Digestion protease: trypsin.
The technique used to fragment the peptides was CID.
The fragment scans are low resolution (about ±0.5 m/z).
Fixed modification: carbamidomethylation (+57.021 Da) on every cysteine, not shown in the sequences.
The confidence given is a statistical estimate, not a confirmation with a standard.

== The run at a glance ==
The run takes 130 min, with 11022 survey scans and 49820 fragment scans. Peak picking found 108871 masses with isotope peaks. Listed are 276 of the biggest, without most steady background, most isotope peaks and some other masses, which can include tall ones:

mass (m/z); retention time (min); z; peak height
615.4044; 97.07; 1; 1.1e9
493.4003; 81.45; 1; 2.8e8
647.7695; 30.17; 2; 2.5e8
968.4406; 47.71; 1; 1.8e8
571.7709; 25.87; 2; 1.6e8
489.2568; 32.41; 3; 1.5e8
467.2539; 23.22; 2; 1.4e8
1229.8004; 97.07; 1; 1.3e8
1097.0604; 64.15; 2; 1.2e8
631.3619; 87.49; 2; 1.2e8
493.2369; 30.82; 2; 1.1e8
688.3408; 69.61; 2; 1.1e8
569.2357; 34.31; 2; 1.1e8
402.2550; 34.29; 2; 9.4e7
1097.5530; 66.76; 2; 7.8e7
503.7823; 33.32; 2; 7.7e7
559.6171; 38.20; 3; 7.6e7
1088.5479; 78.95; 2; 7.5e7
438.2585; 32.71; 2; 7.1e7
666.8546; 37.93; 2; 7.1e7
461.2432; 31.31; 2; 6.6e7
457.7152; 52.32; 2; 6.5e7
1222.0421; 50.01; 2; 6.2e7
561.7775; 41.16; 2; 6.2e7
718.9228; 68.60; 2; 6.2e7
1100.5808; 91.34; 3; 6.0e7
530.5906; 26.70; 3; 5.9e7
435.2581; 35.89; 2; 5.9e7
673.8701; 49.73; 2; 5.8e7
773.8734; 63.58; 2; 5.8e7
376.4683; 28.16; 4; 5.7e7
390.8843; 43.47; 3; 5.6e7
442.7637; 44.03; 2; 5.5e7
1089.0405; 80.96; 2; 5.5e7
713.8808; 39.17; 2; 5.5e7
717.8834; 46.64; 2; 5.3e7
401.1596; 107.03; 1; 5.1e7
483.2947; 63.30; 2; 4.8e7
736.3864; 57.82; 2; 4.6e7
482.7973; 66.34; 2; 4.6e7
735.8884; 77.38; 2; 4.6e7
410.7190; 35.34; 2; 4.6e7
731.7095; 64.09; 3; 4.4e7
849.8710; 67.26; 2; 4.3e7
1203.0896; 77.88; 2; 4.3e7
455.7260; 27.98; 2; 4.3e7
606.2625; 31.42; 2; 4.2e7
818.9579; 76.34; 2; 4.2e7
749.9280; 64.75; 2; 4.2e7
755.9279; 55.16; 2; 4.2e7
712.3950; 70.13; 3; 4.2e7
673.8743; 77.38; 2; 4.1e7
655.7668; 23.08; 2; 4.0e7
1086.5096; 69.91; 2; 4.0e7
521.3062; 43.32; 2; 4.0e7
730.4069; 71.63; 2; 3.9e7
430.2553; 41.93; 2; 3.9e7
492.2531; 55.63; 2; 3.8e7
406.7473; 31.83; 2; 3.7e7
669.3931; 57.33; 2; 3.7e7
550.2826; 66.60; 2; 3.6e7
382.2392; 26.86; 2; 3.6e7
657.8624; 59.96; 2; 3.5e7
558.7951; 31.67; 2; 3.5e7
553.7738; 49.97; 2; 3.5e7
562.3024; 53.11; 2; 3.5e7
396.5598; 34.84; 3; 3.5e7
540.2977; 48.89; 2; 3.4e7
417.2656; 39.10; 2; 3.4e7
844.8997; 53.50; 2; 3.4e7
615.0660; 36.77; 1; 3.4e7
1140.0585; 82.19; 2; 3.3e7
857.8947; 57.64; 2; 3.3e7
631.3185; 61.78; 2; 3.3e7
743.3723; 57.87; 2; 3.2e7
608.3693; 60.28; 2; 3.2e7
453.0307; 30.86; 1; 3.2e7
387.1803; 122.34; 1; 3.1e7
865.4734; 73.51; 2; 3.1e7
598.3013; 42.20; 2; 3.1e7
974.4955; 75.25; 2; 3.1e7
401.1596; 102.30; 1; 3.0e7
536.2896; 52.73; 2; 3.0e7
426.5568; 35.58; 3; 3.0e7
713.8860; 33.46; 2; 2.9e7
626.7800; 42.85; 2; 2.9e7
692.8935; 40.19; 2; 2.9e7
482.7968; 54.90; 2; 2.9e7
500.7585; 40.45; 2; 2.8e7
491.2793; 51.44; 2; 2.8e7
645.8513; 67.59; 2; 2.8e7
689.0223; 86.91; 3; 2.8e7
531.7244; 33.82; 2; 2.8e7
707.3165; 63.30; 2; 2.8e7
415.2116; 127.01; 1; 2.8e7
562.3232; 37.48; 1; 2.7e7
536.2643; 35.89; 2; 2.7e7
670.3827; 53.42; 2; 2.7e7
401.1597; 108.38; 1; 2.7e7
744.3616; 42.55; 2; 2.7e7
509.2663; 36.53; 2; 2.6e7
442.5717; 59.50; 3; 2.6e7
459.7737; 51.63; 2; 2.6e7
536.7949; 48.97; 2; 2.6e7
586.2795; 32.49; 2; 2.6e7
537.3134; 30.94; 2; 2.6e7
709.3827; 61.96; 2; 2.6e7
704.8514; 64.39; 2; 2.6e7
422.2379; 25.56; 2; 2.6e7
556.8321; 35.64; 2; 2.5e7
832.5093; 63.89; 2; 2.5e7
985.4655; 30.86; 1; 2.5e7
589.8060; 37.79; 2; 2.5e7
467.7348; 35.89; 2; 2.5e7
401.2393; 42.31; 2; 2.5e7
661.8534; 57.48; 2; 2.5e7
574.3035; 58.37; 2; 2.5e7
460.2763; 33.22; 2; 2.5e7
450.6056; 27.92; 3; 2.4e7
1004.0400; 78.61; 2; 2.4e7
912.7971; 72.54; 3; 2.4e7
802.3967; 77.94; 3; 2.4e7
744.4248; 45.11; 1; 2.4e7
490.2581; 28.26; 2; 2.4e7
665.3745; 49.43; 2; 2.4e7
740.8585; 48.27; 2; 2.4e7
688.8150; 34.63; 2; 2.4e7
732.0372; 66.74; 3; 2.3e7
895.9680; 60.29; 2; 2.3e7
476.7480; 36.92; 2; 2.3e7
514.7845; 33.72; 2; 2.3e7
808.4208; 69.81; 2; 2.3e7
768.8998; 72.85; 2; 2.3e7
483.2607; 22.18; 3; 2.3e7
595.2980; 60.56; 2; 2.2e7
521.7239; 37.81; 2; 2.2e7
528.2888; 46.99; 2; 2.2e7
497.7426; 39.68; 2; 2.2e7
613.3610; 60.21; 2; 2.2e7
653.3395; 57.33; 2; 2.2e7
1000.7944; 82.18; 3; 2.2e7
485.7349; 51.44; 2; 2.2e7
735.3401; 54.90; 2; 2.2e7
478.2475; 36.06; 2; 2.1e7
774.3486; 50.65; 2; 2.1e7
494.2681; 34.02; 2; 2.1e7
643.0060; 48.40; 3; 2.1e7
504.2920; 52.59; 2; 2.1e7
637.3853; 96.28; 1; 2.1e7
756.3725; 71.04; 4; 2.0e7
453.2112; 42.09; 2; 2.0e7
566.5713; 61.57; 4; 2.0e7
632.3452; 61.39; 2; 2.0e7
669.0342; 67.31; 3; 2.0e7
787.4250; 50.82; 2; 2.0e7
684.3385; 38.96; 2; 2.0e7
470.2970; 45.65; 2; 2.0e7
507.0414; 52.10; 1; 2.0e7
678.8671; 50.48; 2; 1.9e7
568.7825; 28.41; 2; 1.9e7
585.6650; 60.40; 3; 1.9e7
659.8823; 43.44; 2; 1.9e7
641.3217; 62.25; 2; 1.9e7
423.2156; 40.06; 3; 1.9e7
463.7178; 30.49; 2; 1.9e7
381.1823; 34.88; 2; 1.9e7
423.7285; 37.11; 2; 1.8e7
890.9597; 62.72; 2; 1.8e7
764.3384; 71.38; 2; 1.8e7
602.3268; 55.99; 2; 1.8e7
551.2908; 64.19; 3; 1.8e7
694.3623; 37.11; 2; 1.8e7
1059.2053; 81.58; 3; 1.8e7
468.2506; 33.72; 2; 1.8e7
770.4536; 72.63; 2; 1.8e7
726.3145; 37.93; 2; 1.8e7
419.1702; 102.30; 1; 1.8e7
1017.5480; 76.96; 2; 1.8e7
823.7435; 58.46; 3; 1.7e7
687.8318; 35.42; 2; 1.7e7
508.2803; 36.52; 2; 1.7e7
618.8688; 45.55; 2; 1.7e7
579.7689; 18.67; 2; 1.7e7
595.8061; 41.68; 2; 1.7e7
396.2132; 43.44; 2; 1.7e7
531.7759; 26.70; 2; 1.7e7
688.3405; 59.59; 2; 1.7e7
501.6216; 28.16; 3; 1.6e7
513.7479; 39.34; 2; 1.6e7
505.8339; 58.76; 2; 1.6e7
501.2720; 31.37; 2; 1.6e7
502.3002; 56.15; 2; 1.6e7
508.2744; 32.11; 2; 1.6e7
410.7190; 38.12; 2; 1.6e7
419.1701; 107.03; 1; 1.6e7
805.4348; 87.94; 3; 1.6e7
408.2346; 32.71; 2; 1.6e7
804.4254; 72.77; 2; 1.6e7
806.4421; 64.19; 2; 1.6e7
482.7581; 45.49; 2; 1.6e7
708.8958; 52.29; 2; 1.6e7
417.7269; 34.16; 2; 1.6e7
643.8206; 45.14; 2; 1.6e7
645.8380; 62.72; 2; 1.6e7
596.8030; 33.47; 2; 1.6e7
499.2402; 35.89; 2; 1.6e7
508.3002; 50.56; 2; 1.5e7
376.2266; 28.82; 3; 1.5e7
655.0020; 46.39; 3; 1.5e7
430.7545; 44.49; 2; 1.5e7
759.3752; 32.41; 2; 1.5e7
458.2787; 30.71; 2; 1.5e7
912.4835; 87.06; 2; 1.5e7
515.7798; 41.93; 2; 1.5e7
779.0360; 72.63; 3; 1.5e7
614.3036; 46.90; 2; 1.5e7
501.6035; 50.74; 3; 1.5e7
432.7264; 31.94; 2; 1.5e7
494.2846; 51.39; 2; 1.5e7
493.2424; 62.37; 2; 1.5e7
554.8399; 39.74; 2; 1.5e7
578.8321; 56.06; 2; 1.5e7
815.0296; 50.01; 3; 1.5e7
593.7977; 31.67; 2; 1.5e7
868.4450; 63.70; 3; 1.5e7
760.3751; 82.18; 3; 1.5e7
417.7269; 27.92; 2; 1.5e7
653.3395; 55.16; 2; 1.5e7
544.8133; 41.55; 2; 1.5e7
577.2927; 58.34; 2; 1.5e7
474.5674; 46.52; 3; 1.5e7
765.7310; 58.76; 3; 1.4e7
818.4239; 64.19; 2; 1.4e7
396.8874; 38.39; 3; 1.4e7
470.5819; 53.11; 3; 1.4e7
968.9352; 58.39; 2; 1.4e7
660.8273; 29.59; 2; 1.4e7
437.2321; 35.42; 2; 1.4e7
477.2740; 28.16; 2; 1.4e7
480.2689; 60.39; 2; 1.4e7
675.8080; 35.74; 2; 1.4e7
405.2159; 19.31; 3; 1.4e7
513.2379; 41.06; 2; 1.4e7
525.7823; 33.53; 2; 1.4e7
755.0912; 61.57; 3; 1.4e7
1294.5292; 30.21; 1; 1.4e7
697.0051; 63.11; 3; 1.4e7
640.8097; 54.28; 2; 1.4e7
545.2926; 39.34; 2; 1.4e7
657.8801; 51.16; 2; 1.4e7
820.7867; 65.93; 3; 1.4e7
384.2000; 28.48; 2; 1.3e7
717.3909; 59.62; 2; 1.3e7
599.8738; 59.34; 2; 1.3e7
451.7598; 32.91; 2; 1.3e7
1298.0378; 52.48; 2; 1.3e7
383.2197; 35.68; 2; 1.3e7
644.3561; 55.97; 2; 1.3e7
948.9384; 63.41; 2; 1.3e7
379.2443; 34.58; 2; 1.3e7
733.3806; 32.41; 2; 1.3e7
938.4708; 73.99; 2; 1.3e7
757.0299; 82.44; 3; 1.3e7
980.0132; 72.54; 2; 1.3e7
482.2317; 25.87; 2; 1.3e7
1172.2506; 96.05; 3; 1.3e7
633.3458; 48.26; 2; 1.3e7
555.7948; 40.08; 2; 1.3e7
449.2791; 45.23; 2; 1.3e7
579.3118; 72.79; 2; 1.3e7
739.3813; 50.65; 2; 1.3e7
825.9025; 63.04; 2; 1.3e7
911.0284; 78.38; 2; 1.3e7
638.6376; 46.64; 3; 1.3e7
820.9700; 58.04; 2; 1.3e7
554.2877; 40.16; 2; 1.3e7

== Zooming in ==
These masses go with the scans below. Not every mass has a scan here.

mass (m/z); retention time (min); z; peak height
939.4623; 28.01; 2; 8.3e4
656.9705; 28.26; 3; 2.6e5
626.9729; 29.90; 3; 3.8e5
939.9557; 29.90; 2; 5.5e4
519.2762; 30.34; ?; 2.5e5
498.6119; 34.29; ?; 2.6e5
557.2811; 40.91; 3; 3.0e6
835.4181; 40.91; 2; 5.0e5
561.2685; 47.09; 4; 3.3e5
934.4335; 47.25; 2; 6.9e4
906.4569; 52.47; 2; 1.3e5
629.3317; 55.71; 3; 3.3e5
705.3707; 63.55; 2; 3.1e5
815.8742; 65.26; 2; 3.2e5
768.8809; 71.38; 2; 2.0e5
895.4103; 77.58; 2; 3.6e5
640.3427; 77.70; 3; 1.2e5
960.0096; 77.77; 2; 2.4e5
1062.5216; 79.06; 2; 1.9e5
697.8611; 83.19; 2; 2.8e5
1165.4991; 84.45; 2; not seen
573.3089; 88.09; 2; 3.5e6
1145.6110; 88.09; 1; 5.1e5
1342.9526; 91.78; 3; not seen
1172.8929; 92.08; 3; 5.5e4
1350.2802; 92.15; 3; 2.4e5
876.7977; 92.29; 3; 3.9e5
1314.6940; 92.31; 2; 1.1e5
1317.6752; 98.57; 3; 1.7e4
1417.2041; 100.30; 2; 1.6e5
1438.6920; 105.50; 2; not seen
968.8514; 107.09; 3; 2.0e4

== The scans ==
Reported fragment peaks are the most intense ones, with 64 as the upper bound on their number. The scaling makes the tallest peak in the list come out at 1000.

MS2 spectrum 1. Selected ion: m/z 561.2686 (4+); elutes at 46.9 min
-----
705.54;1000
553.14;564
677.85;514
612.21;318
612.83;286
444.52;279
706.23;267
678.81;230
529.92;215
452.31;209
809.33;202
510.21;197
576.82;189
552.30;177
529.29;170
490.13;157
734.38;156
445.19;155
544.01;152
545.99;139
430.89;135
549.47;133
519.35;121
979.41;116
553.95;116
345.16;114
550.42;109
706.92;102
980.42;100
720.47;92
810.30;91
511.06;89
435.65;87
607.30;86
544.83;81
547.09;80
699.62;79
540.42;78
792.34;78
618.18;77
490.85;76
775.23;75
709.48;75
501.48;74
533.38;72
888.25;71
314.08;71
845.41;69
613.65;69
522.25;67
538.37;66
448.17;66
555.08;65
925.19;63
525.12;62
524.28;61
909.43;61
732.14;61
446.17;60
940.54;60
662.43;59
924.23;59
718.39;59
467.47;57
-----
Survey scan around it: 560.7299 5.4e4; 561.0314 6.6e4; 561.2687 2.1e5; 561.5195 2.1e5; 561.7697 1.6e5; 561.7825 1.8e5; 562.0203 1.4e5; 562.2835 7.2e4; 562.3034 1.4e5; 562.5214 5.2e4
Top hit: GAPHPPSMLMADSWNKPYSR
Estimated probability: 99%
Not ruled out: nothing close
Fragment matches:
345.16 → b4-H2O
490.13 → y12^3
510.21 → b10^2
519.35 → y8^2
522.25 → y4
529.29 → a6
545.99 → b11^2
576.82 → y9^2
612.21 → y10^2
677.85 → y11^2
705.54 → y18^3
734.38 → y12^2
775.23 → b8
909.43 → b17^2
940.54 → y16^2

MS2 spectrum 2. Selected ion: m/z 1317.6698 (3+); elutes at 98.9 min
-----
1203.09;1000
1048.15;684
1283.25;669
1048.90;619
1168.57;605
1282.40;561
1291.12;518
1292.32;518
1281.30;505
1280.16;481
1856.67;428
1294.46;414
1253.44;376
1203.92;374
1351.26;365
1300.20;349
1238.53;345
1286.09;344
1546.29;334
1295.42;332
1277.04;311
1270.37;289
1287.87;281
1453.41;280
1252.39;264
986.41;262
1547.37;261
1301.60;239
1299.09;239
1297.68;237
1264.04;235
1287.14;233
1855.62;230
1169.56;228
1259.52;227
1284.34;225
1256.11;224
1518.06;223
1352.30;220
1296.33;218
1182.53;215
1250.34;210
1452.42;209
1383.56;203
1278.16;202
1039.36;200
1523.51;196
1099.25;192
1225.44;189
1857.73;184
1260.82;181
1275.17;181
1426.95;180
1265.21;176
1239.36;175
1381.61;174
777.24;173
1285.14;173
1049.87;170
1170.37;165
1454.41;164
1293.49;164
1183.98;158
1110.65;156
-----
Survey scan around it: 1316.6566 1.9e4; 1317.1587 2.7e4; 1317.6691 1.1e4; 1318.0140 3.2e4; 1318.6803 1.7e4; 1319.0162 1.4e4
Top hit: YIAVGNEVAMDSPQAPLVGPAMQNVLN(+0.98)ALNAANLGGEIK
Estimated probability: 40%
Not ruled out: YIAVGNEVAMDSPQAPLVGPAMQN(+0.98)VLNALNAANLGGEIK - 10%
Fragment matches (best match):
986.41 → y10
1203.09 → y24^2
1238.53 → y25^2
1277.04 → b25^2
1351.26 → y27^2
1426.95 → b28^2
1452.42 → y29^2
1518.06 → y30^2

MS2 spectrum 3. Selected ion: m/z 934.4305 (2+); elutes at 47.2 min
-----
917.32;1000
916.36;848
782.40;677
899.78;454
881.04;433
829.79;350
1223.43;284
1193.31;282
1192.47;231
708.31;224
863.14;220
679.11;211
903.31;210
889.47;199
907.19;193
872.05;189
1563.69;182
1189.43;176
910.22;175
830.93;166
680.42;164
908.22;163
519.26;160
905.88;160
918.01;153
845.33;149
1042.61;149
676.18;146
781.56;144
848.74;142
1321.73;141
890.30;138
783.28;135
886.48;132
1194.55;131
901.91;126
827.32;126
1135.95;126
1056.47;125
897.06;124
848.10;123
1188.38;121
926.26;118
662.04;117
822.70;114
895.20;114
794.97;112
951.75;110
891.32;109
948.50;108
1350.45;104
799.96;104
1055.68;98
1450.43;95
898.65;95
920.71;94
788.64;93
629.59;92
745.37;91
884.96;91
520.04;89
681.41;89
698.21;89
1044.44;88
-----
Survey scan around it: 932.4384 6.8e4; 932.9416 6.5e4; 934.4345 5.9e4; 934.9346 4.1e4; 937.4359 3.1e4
Top hit: VDSSSAEGDDCLITISAK
Estimated probability: 90%
Not ruled out: nothing close
Fragment matches:
519.26 → y5
676.18 → b7
745.37 → y7
827.32 → y16^2
884.96 → y17^2
1192.47 → y11
1321.73 → y12
1450.43 → b14
1563.69 → b15

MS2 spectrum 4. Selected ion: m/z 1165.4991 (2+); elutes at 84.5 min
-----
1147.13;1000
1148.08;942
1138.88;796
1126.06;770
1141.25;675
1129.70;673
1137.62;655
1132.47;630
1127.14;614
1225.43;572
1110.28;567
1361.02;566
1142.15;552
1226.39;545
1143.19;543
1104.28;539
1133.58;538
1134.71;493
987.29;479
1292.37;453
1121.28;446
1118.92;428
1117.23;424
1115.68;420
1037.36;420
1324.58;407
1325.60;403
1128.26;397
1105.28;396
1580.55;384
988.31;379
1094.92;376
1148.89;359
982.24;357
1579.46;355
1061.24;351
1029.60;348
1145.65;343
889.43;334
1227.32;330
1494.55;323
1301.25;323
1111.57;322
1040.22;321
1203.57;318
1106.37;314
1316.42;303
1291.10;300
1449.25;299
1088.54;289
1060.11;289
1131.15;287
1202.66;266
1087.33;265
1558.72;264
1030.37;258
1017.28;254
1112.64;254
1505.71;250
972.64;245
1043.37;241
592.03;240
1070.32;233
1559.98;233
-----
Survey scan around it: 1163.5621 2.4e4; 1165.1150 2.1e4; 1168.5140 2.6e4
Top hit: unassigned

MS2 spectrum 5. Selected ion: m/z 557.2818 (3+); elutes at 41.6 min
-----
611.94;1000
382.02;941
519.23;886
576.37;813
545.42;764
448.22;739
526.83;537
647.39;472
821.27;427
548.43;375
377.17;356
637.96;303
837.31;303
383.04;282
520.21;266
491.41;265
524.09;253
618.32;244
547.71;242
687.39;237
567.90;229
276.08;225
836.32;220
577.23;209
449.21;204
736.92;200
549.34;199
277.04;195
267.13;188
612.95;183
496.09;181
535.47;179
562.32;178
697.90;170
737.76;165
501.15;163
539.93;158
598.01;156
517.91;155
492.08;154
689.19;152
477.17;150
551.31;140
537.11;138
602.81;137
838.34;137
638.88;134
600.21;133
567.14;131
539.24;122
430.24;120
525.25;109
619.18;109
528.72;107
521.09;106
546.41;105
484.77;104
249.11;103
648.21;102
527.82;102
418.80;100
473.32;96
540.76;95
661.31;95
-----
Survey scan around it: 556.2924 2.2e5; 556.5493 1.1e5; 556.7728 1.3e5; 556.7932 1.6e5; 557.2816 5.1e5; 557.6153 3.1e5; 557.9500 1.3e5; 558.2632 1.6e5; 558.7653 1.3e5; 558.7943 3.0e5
Top hit: WLHDNVSAEVAATTR
Estimated probability: 98%
Not ruled out: nothing close
Fragment matches:
276.08 → y2
377.17 → y3
430.24 → y4-H2O
448.22 → y4
449.21 → y4 isotope
519.23 → y5
520.21 → y5 isotope
526.83 → b9^2
576.37 → b10^2
611.94 → b11^2
618.32 → y6
619.18 → y6 isotope
647.39 → b12^2
697.90 → b13^2

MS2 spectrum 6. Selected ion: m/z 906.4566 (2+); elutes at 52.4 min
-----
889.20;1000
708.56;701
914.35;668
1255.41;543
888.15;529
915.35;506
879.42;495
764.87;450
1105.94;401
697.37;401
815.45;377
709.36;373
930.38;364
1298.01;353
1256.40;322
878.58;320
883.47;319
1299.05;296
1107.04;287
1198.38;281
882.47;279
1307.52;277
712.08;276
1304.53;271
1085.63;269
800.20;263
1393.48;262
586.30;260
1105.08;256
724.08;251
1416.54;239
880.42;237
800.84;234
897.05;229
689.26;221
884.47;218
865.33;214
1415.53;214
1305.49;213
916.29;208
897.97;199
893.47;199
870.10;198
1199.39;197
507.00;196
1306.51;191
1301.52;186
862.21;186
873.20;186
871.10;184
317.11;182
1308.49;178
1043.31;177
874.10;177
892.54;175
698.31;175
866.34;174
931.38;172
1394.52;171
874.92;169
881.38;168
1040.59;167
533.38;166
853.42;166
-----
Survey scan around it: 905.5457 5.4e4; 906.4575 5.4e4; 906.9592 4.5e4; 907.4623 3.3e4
Top hit: VLAICGPGNN(+0.98)GGDGLVAAR
Estimated probability: 95%
Not ruled out: nothing close
Fragment matches:
317.11 → y3
586.30 → y6
708.56 → y15^2
764.87 → y16^2
815.45 → y9
865.33 → b9-NH3
882.47 → b9
930.38 → y10
931.38 → y10 isotope
1198.38 → y13
1199.39 → y13 isotope
1255.41 → y14
1256.40 → y14 isotope
1415.53 → y15

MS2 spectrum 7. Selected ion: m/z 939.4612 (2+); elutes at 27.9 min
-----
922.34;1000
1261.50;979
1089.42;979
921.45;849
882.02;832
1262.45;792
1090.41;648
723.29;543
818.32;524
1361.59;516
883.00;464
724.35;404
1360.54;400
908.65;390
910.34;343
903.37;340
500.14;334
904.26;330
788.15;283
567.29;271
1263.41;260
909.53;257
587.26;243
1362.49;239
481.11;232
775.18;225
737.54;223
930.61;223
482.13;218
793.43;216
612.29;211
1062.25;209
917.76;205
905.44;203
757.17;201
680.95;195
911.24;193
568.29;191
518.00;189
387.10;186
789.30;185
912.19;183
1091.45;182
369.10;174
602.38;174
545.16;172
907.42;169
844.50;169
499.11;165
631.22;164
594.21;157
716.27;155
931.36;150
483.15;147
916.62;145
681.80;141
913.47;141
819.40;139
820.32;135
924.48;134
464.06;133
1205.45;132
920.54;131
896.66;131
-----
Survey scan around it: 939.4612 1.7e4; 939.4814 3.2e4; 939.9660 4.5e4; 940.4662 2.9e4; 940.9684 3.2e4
Top hit: DSTTIVGDGSTQEAVNKR
Estimated probability: 99%
Not ruled out: nothing close
Fragment matches:
387.10 → b4-H2O
500.14 → b5-H2O
545.16 → y10^2
587.26 → y5
631.22 → y12^2
680.95 → y13^2
716.27 → y6
737.54 → y14^2
789.30 → b8
844.50 → y7
882.02 → y17^2
930.61 → precursor-H2O^2
1089.42 → y10
1090.41 → y10 isotope
1261.50 → y12
1262.45 → y12 isotope
1360.54 → y13

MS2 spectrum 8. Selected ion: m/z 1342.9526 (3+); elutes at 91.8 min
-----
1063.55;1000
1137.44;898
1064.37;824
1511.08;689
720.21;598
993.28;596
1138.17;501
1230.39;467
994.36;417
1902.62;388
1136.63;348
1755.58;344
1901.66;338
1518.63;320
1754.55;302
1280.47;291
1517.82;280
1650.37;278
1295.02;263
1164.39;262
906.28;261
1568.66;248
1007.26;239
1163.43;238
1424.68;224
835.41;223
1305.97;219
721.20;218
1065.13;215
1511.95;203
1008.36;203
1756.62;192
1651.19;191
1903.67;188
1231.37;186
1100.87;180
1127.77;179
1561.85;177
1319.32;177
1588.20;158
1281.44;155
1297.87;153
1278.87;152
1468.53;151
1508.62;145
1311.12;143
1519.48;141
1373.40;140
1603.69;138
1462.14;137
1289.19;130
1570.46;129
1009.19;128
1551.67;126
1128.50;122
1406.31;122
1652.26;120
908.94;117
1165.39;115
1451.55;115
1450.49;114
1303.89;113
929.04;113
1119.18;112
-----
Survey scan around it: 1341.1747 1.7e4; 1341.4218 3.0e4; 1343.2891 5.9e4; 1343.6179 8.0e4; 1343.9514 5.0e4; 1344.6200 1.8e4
Top hit: FLGPFSEQTPSYLTGEFPGDYGWDTAGLSADPETFAR
Estimated probability: 90%
Not ruled out: nothing close
Fragment matches:
720.21 → y6
721.20 → y6 isotope
906.28 → y8 or b8
929.04 → y17^2
993.28 → y9
994.36 → y9 isotope
1007.26 → b9
1063.55 → y20^2
1137.44 → y21^2
1163.43 → y11
1230.39 → y23^2
1289.19 → b23^2
1450.49 → y14
1451.55 → y14 isotope
1462.14 → y27^2
1508.62 → b28-H2O^2
1511.08 → y28^2
1517.82 → b28^2
1568.66 → b14
1754.55 → b16
1755.58 → b16 isotope
1901.66 → b17
1902.62 → b17 isotope

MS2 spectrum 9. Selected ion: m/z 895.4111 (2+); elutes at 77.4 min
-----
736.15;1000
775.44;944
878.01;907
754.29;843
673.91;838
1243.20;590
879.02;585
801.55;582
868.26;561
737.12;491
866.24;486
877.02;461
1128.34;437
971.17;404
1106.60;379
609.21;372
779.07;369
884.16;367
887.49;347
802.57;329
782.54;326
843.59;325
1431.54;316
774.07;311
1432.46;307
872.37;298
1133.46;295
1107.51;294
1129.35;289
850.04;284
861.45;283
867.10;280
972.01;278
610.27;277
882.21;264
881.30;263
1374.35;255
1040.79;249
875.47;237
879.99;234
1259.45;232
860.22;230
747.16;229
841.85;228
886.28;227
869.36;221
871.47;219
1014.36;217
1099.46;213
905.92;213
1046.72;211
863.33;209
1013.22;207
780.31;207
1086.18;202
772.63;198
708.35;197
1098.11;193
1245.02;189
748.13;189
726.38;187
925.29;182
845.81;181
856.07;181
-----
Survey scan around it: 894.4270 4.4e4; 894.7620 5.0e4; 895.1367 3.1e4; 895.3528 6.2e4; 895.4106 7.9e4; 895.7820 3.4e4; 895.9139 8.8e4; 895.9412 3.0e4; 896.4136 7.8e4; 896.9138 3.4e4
Top hit: GMGLGDMDFSAVYEAVK
Estimated probability: 90%
Not ruled out: nothing close
Fragment matches:
609.21 → y5
708.35 → y6
779.07 → y7
801.55 → y15^2
866.24 → y8
867.10 → y8 isotope
886.28 → precursor-H2O^2
1013.22 → y9
1128.34 → y10
1129.35 → y10 isotope
1259.45 → y11
1374.35 → y12
1431.54 → y13
1432.46 → y13 isotope

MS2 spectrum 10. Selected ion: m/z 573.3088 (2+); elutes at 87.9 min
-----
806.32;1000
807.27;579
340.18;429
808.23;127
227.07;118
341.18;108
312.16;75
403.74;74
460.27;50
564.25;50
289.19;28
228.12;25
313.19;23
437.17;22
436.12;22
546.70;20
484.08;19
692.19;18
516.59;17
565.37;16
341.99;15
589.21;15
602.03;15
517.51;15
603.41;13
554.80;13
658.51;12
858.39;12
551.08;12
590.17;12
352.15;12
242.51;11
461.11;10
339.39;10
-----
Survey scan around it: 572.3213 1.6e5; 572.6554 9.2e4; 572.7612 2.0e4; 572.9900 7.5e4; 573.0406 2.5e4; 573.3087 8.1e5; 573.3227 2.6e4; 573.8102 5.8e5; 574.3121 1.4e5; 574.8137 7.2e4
Top hit: (+42.01)-ALIPSWFGGR
Estimated probability: 99%
Not ruled out: nothing close
Fragment matches:
227.07 → b2
289.19 → y3
312.16 → a3
340.18 → b3
403.74 → y7^2
436.12 → y4
437.17 → b4
460.27 → y8^2
564.25 → precursor-H2O^2
806.32 → y7
807.27 → y7 isotope

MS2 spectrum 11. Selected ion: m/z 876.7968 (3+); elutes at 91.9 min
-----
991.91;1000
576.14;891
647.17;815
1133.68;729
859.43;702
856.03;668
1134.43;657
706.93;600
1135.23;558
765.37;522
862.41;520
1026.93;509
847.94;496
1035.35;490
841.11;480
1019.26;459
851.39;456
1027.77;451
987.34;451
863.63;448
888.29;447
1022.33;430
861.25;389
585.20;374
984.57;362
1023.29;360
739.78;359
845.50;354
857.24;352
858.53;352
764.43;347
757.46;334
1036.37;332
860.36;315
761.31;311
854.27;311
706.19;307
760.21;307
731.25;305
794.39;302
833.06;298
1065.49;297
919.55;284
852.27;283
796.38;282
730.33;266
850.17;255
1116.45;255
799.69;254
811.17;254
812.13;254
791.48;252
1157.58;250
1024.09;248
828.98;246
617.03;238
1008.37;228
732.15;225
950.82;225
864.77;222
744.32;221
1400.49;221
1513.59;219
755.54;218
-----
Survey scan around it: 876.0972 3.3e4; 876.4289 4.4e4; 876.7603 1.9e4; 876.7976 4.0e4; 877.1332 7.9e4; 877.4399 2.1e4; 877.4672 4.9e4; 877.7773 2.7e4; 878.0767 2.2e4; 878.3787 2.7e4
Top hit: VLLDGSPESPLEYIQVQIANVESK
Estimated probability: 90%
Not ruled out: nothing close
Fragment matches:
576.14 → y5
585.20 → b6
647.17 → y6
757.46 → b14^2
760.21 → y7
761.31 → y13^2
811.17 → b8
888.29 → y8
987.34 → y9
991.91 → b18^2
1022.33 → y18^2
1026.93 → b19^2
1133.68 → b21^2
1400.49 → b13
1513.59 → b14

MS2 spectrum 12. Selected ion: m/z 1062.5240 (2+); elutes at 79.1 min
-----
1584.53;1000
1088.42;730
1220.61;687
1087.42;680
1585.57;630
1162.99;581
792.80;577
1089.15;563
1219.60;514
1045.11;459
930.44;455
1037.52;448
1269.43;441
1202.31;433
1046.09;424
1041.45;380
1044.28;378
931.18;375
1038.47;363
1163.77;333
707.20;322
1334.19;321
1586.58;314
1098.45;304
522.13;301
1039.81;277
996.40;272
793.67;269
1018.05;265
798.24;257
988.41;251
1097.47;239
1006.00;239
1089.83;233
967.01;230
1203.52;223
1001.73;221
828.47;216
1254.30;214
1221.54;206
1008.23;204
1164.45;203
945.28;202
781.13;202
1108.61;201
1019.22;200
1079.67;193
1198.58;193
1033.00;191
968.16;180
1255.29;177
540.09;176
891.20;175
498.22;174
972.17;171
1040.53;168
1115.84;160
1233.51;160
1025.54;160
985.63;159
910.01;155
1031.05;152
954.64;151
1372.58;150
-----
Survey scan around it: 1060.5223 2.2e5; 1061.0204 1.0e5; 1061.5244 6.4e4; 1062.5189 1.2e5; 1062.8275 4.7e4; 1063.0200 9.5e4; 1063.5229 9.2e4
Top hit: TYFGAPDGLDPVALDLGSMGK
Estimated probability: 90%
Not ruled out: nothing close
Fragment matches:
522.13 → b5-H2O
540.09 → b5
707.20 → y7
781.13 → a8
792.80 → y16^2
828.47 → y17^2
891.20 → y9
930.44 → y19^2
1037.52 → b10
1038.47 → b10 isotope
1087.42 → y11
1202.31 → y12
1233.51 → b12
1372.58 → y14
1584.53 → y16
1585.57 → y16 isotope

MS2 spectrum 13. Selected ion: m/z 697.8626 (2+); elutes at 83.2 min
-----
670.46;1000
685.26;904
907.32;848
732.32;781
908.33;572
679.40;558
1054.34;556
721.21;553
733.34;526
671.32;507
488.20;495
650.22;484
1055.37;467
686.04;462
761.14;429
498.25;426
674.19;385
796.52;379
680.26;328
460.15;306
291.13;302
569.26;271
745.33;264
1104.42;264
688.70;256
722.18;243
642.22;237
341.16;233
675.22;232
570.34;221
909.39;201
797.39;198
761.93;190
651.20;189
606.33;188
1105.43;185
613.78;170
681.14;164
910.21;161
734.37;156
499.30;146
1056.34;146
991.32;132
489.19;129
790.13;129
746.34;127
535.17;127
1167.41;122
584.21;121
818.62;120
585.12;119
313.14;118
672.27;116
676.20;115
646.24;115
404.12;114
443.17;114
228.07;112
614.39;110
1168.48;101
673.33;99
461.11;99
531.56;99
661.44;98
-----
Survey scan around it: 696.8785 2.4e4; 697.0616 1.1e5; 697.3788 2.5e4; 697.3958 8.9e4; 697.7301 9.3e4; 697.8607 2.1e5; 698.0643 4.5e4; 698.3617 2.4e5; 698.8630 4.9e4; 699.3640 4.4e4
Top hit: GGILFWADMLGSK
Estimated probability: 99%
Not ruled out: nothing close
Fragment matches:
228.07 → b3
291.13 → y3
313.14 → a4
341.16 → b4
404.12 → y4
460.15 → a5
488.20 → b5
489.19 → b5 isotope
535.17 → y5
584.21 → y10^2
646.24 → a6
650.22 → y6
651.20 → y6 isotope
674.19 → b6
688.70 → precursor-H2O^2
721.21 → y7
722.18 → y7 isotope
745.33 → b7
746.34 → b7 isotope
907.32 → y8
908.33 → y8 isotope
991.32 → b9
1054.34 → y9
1055.37 → y9 isotope
1104.42 → b10
1105.43 → b10 isotope
1167.41 → y10
1168.48 → y10 isotope

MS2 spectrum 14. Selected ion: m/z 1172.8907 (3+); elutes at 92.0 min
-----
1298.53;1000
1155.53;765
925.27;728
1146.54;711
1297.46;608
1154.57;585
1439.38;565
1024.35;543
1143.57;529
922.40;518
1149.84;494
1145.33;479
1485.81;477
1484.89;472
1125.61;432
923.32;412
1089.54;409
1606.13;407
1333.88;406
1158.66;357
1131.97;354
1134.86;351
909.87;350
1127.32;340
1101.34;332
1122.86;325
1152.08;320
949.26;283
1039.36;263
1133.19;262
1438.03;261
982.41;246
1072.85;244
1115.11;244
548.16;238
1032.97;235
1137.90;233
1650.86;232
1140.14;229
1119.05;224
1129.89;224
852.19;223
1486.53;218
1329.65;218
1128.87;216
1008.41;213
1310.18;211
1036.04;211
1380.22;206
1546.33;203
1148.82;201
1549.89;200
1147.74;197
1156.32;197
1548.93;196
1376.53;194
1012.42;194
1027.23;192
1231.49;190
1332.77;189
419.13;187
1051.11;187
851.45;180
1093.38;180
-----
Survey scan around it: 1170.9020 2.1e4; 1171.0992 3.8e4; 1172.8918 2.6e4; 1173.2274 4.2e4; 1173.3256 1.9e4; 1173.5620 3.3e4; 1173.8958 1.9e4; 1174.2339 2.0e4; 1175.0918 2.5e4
Top hit: LVLVDTPLAPYFSECITSEDLDDM(+15.99)NIEIMR via the M+1 peak
Estimated probability: 55%
Not ruled out: LVLVDTPLAPYFSECLTSEDLDDM(+15.99)NIEIMR via the M+1 peak - 20%; LVLVDTPLAPYFSECLTSEDLDDM(+15.99)N(+0.98)IEIMR - 10%
Fragment matches (best match):
419.13 → y3
548.16 → y4
851.45 → b8
909.87 → b16^2
922.40 → y7
1297.46 → y21^2 or b23^2
1329.65 → b12
1438.03 → y24^2
1484.89 → b26^2
1546.33 → y26^2
1606.13 → b28^2

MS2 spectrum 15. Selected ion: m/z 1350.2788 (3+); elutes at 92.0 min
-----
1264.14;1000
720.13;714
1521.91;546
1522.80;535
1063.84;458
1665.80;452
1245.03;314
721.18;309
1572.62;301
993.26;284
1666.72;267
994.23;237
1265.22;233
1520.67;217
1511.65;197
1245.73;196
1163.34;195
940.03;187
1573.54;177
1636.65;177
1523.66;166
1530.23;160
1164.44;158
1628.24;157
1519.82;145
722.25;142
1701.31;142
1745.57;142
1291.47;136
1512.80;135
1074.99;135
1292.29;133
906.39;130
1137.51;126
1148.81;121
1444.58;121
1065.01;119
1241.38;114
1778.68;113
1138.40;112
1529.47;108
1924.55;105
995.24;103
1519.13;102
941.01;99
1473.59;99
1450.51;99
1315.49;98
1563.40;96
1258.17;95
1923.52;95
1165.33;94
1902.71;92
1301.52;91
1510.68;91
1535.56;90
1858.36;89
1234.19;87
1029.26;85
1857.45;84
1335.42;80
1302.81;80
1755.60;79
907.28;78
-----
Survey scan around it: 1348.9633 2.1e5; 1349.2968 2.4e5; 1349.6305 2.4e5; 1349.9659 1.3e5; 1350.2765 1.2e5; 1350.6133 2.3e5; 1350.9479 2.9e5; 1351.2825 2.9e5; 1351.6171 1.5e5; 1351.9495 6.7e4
Top hit: FLGPFSEQTPSYLTGEFPGDYGWDTAGLSADPETFAR with a sodium ion in place of a proton (+21.982 Da) (unlocalised)
Estimated probability: 40%
Not ruled out: nothing close
Fragment matches:
720.13 → y6
721.18 → y6 isotope
906.39 → y8 or b8
993.26 → y9
1063.84 → y20^2
1163.34 → y11
1164.44 → y11 isotope
1234.19 → y12
1241.38 → y23^2
1291.47 → y24^2
1335.42 → y13
1450.51 → y14
1521.91 → y28^2
1572.62 → y29^2 or b29^2
1636.65 → y15
1902.71 → b35^2
1923.52 → b17
1924.55 → b17 isotope

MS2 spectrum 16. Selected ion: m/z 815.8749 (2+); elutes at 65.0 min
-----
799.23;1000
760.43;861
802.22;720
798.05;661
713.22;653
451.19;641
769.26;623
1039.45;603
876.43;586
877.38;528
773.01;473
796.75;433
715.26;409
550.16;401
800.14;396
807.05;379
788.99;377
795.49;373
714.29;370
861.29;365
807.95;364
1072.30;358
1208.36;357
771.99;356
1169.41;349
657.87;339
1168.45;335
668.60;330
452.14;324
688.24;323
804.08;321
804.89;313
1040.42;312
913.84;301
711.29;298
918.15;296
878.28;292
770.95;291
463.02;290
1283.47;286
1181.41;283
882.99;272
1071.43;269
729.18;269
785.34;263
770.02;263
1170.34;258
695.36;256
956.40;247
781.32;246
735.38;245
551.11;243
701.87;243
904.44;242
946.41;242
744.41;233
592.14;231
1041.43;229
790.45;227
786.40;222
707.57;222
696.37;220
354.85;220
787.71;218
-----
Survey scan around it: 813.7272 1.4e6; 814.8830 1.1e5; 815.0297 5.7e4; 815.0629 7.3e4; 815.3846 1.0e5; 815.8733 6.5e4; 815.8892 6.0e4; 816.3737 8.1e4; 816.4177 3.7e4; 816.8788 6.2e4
Top hit: SPYDEYYYVYLR
Estimated probability: 99%
Not ruled out: nothing close
Fragment matches:
451.19 → y3
463.02 → b4
550.16 → y4
592.14 → b5
695.36 → y5-H2O
713.22 → y5
714.29 → y5 isotope
807.05 → precursor-H2O^2
876.43 → y6
918.15 → b7
1039.45 → y7
1040.42 → y7 isotope
1168.45 → y8
1283.47 → y9

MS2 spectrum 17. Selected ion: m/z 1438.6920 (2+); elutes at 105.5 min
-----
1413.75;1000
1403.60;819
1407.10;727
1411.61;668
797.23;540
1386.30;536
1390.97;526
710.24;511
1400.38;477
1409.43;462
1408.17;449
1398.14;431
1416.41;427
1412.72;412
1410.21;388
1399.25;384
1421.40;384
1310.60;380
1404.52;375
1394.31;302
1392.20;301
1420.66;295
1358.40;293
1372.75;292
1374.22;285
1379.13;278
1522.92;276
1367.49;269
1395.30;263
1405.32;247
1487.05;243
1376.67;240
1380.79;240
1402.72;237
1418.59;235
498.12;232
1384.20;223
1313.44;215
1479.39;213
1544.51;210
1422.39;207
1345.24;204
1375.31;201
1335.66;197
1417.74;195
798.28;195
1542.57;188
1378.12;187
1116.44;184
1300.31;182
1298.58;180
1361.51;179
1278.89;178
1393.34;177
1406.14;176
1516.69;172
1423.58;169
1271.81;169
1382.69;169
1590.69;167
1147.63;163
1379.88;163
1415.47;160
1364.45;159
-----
Top hit: (+42.01)-ASSPETLQFLSQCFLNTLSPDPEPR
Estimated probability: 60%
Not ruled out: nothing close
Fragment matches:
498.12 → y4
710.24 → y6
797.23 → y7
798.28 → y7 isotope
1116.44 → b10

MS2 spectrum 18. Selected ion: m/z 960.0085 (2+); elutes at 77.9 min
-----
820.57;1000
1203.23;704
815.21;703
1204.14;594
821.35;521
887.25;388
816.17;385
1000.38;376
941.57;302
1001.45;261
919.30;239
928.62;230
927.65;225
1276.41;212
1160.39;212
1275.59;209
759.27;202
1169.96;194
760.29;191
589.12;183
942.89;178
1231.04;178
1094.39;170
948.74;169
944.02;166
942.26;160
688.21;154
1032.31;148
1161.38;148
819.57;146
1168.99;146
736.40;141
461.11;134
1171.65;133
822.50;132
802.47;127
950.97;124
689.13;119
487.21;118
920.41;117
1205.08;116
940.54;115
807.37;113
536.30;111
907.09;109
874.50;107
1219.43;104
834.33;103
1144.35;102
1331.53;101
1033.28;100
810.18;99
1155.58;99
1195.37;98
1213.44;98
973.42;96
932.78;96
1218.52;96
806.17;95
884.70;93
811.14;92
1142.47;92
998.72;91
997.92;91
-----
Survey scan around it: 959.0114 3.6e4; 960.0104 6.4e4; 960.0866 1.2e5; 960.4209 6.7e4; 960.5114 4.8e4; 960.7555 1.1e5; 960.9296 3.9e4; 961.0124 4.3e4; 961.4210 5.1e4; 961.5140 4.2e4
Top hit: IYDLDEGILQAVQGSGIK
Estimated probability: 90%
Not ruled out: nothing close
Fragment matches:
461.11 → y5
589.12 → y6
688.21 → y7
759.27 → y8
806.17 → b7
887.25 → y9
919.30 → b8
920.41 → b8 isotope
950.97 → precursor-H2O^2
1000.38 → y10
1001.45 → y10 isotope
1032.31 → b9
1033.28 → b9 isotope
1142.47 → b10-H2O
1160.39 → b10
1161.38 → b10 isotope
1213.44 → b11-H2O

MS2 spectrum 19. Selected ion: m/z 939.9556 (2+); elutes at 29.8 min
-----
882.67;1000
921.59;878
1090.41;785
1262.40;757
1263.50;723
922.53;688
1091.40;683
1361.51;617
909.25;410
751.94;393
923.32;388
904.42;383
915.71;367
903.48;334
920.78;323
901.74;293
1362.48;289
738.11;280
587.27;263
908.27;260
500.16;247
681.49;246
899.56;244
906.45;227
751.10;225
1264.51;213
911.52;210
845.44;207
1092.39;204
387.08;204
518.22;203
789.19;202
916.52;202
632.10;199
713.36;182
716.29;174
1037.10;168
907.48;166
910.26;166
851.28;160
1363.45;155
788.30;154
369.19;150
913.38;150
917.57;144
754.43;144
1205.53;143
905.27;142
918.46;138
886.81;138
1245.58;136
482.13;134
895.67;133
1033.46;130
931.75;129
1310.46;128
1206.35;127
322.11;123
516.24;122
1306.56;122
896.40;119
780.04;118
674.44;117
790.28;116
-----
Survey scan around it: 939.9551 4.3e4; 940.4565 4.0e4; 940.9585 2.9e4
Compared with scan 7, this peptide measures about 0.99 Da heavier. Recurring here: scan 7's b8, y5 and y6.
Top hit: DSTTIVGDGSTQ(+0.98)EAVNKR
Estimated probability: 98%
Not ruled out: nothing close
Fragment matches:
387.08 → b4-H2O
500.16 → b5-H2O
516.24 → y4
518.22 → b5
587.27 → y5
674.44 → b7
681.49 → y13^2
716.29 → y6
788.30 → y15^2
789.19 → b8
790.28 → b8 isotope
845.44 → y7
882.67 → y17^2
1033.46 → y9
1090.41 → y10
1091.40 → y10 isotope
1205.53 → y11
1206.35 → y11 isotope
1262.40 → y12
1263.50 → y12 isotope
1361.51 → y13
1362.48 → y13 isotope

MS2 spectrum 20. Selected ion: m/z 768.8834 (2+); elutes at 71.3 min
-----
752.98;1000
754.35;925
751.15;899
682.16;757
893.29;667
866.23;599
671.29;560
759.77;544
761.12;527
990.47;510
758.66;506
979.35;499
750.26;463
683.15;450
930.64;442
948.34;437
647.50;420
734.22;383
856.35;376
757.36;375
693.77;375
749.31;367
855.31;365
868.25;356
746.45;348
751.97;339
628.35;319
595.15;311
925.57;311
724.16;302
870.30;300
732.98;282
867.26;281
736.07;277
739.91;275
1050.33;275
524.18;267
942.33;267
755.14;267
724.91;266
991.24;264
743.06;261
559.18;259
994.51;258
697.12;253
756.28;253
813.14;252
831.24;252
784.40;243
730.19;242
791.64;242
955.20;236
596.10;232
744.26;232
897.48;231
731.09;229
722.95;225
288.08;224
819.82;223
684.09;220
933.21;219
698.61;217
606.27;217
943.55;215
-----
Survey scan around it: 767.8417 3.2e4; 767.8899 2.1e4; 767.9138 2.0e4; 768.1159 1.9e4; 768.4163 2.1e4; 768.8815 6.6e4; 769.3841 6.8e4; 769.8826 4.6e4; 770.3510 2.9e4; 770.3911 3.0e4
Top hit: WTAQALLASADMMK
Estimated probability: 99%
Not ruled out: nothing close
Fragment matches:
288.08 → b2
524.18 → y4
595.15 → y5
671.29 → b6
682.16 → y6
759.77 → precursor-H2O^2
784.40 → b7
855.31 → b8
866.23 → y8
867.26 → y8 isotope
942.33 → b9
979.35 → y9
1050.33 → y10

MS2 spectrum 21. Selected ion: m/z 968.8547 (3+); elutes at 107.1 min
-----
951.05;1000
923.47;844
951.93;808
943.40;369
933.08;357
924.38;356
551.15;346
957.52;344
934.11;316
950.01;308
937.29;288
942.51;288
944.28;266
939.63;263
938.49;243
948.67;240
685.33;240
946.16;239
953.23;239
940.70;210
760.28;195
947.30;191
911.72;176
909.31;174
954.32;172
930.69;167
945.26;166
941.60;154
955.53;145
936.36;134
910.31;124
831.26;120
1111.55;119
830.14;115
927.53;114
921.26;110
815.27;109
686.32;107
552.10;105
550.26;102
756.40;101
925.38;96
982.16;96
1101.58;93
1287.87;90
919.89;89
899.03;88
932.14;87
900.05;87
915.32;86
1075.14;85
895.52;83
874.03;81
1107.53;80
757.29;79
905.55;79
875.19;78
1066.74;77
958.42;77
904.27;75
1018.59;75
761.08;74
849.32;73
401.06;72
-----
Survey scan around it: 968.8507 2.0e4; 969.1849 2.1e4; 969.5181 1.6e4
Top hit: unidentified

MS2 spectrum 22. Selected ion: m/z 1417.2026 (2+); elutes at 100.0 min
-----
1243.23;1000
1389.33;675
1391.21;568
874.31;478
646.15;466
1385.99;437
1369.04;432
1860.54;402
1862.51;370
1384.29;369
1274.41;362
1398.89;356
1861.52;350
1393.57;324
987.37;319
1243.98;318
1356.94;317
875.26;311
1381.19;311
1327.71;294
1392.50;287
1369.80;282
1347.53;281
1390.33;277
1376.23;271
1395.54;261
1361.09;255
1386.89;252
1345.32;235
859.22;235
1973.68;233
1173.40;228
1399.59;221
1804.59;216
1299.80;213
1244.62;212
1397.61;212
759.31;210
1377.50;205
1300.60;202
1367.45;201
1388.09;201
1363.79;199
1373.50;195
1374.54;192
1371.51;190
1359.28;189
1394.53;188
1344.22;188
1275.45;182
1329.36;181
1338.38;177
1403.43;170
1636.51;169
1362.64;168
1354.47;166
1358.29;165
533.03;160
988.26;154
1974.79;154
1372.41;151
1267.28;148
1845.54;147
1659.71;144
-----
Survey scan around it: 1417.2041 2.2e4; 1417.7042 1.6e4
Top hit: AYLPVTDVLGGEEVDTWIDILNEDR via the M+1 peak
Estimated probability: 90%
Not ruled out: nothing close
Fragment matches:
533.03 → y4
646.15 → y5
759.31 → y6
859.22 → b8
874.31 → y7
875.26 → y7 isotope
987.37 → y8
988.26 → y8 isotope
1173.40 → y9
1243.23 → y22^2
1274.41 → y10
1275.45 → y10 isotope
1299.80 → y23^2
1371.51 → y11-H2O
1372.41 → y11-H2O isotope
1381.19 → y24^2
1389.33 → y11
1390.33 → y11 isotope
1659.71 → b16
1845.54 → b17
1860.54 → y16
1861.52 → y16 isotope
1973.68 → y17
1974.79 → y17 isotope

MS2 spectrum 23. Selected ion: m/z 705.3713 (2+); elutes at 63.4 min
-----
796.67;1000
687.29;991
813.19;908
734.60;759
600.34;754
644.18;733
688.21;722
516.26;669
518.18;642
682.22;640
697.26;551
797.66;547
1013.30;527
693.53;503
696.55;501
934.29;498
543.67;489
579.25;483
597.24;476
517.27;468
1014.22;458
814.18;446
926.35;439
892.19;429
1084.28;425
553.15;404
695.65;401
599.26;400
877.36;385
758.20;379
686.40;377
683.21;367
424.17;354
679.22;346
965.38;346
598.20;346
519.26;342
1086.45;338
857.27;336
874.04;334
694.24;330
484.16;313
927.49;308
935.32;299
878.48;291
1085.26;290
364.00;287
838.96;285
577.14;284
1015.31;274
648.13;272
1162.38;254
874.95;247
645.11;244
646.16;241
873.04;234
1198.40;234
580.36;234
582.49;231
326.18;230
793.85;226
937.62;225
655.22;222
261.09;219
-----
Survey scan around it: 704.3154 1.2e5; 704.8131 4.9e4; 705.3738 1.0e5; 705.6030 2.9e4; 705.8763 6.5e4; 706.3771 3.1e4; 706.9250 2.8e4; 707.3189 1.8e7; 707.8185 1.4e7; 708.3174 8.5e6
Top hit: VLIASIMEEYNK
Estimated probability: 99%
Not ruled out: nothing close
Fragment matches:
261.09 → y2
326.18 → b3
424.17 → y3
484.16 → b5
553.15 → y4
579.25 → b6-H2O
580.36 → b6-H2O isotope
597.24 → b6
599.26 → y10^2
682.22 → y5
683.21 → y5 isotope
696.55 → precursor-H2O^2
813.19 → y6
814.18 → y6 isotope
857.27 → b8
926.35 → y7
927.49 → y7 isotope
1013.30 → y8
1084.28 → y9
1085.26 → y9 isotope

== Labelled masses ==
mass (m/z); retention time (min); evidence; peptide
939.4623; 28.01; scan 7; DSTTIVGDGSTQEAVNKR
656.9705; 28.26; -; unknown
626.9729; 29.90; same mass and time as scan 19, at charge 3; DSTTIVGDGSTQ(+0.98)EAVNKR
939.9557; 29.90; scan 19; DSTTIVGDGSTQ(+0.98)EAVNKR
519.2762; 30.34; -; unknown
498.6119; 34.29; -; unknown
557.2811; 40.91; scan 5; WLHDNVSAEVAATTR
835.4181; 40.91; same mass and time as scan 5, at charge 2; WLHDNVSAEVAATTR
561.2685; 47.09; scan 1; GAPHPPSMLMADSWNKPYSR
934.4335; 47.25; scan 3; VDSSSAEGDDCLITISAK
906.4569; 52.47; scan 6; VLAICGPGNN(+0.98)GGDGLVAAR
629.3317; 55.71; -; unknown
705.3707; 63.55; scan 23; VLIASIMEEYNK
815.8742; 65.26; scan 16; SPYDEYYYVYLR
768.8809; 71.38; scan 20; WTAQALLASADMMK
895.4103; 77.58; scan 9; GMGLGDMDFSAVYEAVK
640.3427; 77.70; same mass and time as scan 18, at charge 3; IYDLDEGILQAVQGSGIK
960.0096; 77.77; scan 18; IYDLDEGILQAVQGSGIK
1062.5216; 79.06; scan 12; TYFGAPDGLDPVALDLGSMGK
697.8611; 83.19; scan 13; GGILFWADMLGSK
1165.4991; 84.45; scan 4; unknown
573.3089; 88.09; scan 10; (+42.01)-ALIPSWFGGR
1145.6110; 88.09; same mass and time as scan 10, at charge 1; (+42.01)-ALIPSWFGGR
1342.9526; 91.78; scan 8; FLGPFSEQTPSYLTGEFPGDYGWDTAGLSADPETFAR
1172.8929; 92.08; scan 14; LVLVDTPLAPYFSECITSEDLDDM(+15.99)NIEIMR via the M+1 peak (I or L uncertain)
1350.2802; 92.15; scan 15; FLGPFSEQTPSYLTGEFPGDYGWDTAGLSADPETFAR with a sodium ion in place of a proton (+21.982 Da); the site is not settled (only a guess)
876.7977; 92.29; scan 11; VLLDGSPESPLEYIQVQIANVESK
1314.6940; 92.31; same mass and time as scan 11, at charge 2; VLLDGSPESPLEYIQVQIANVESK
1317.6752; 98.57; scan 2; YIAVGNEVAMDSPQAPLVGPAMQNVLN(+0.98)ALNAANLGGEIK (only a guess)
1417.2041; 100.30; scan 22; AYLPVTDVLGGEEVDTWIDILNEDR via the M+1 peak
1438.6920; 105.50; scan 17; (+42.01)-ASSPETLQFLSQCFLNTLSPDPEPR (uncertain)
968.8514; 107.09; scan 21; unknown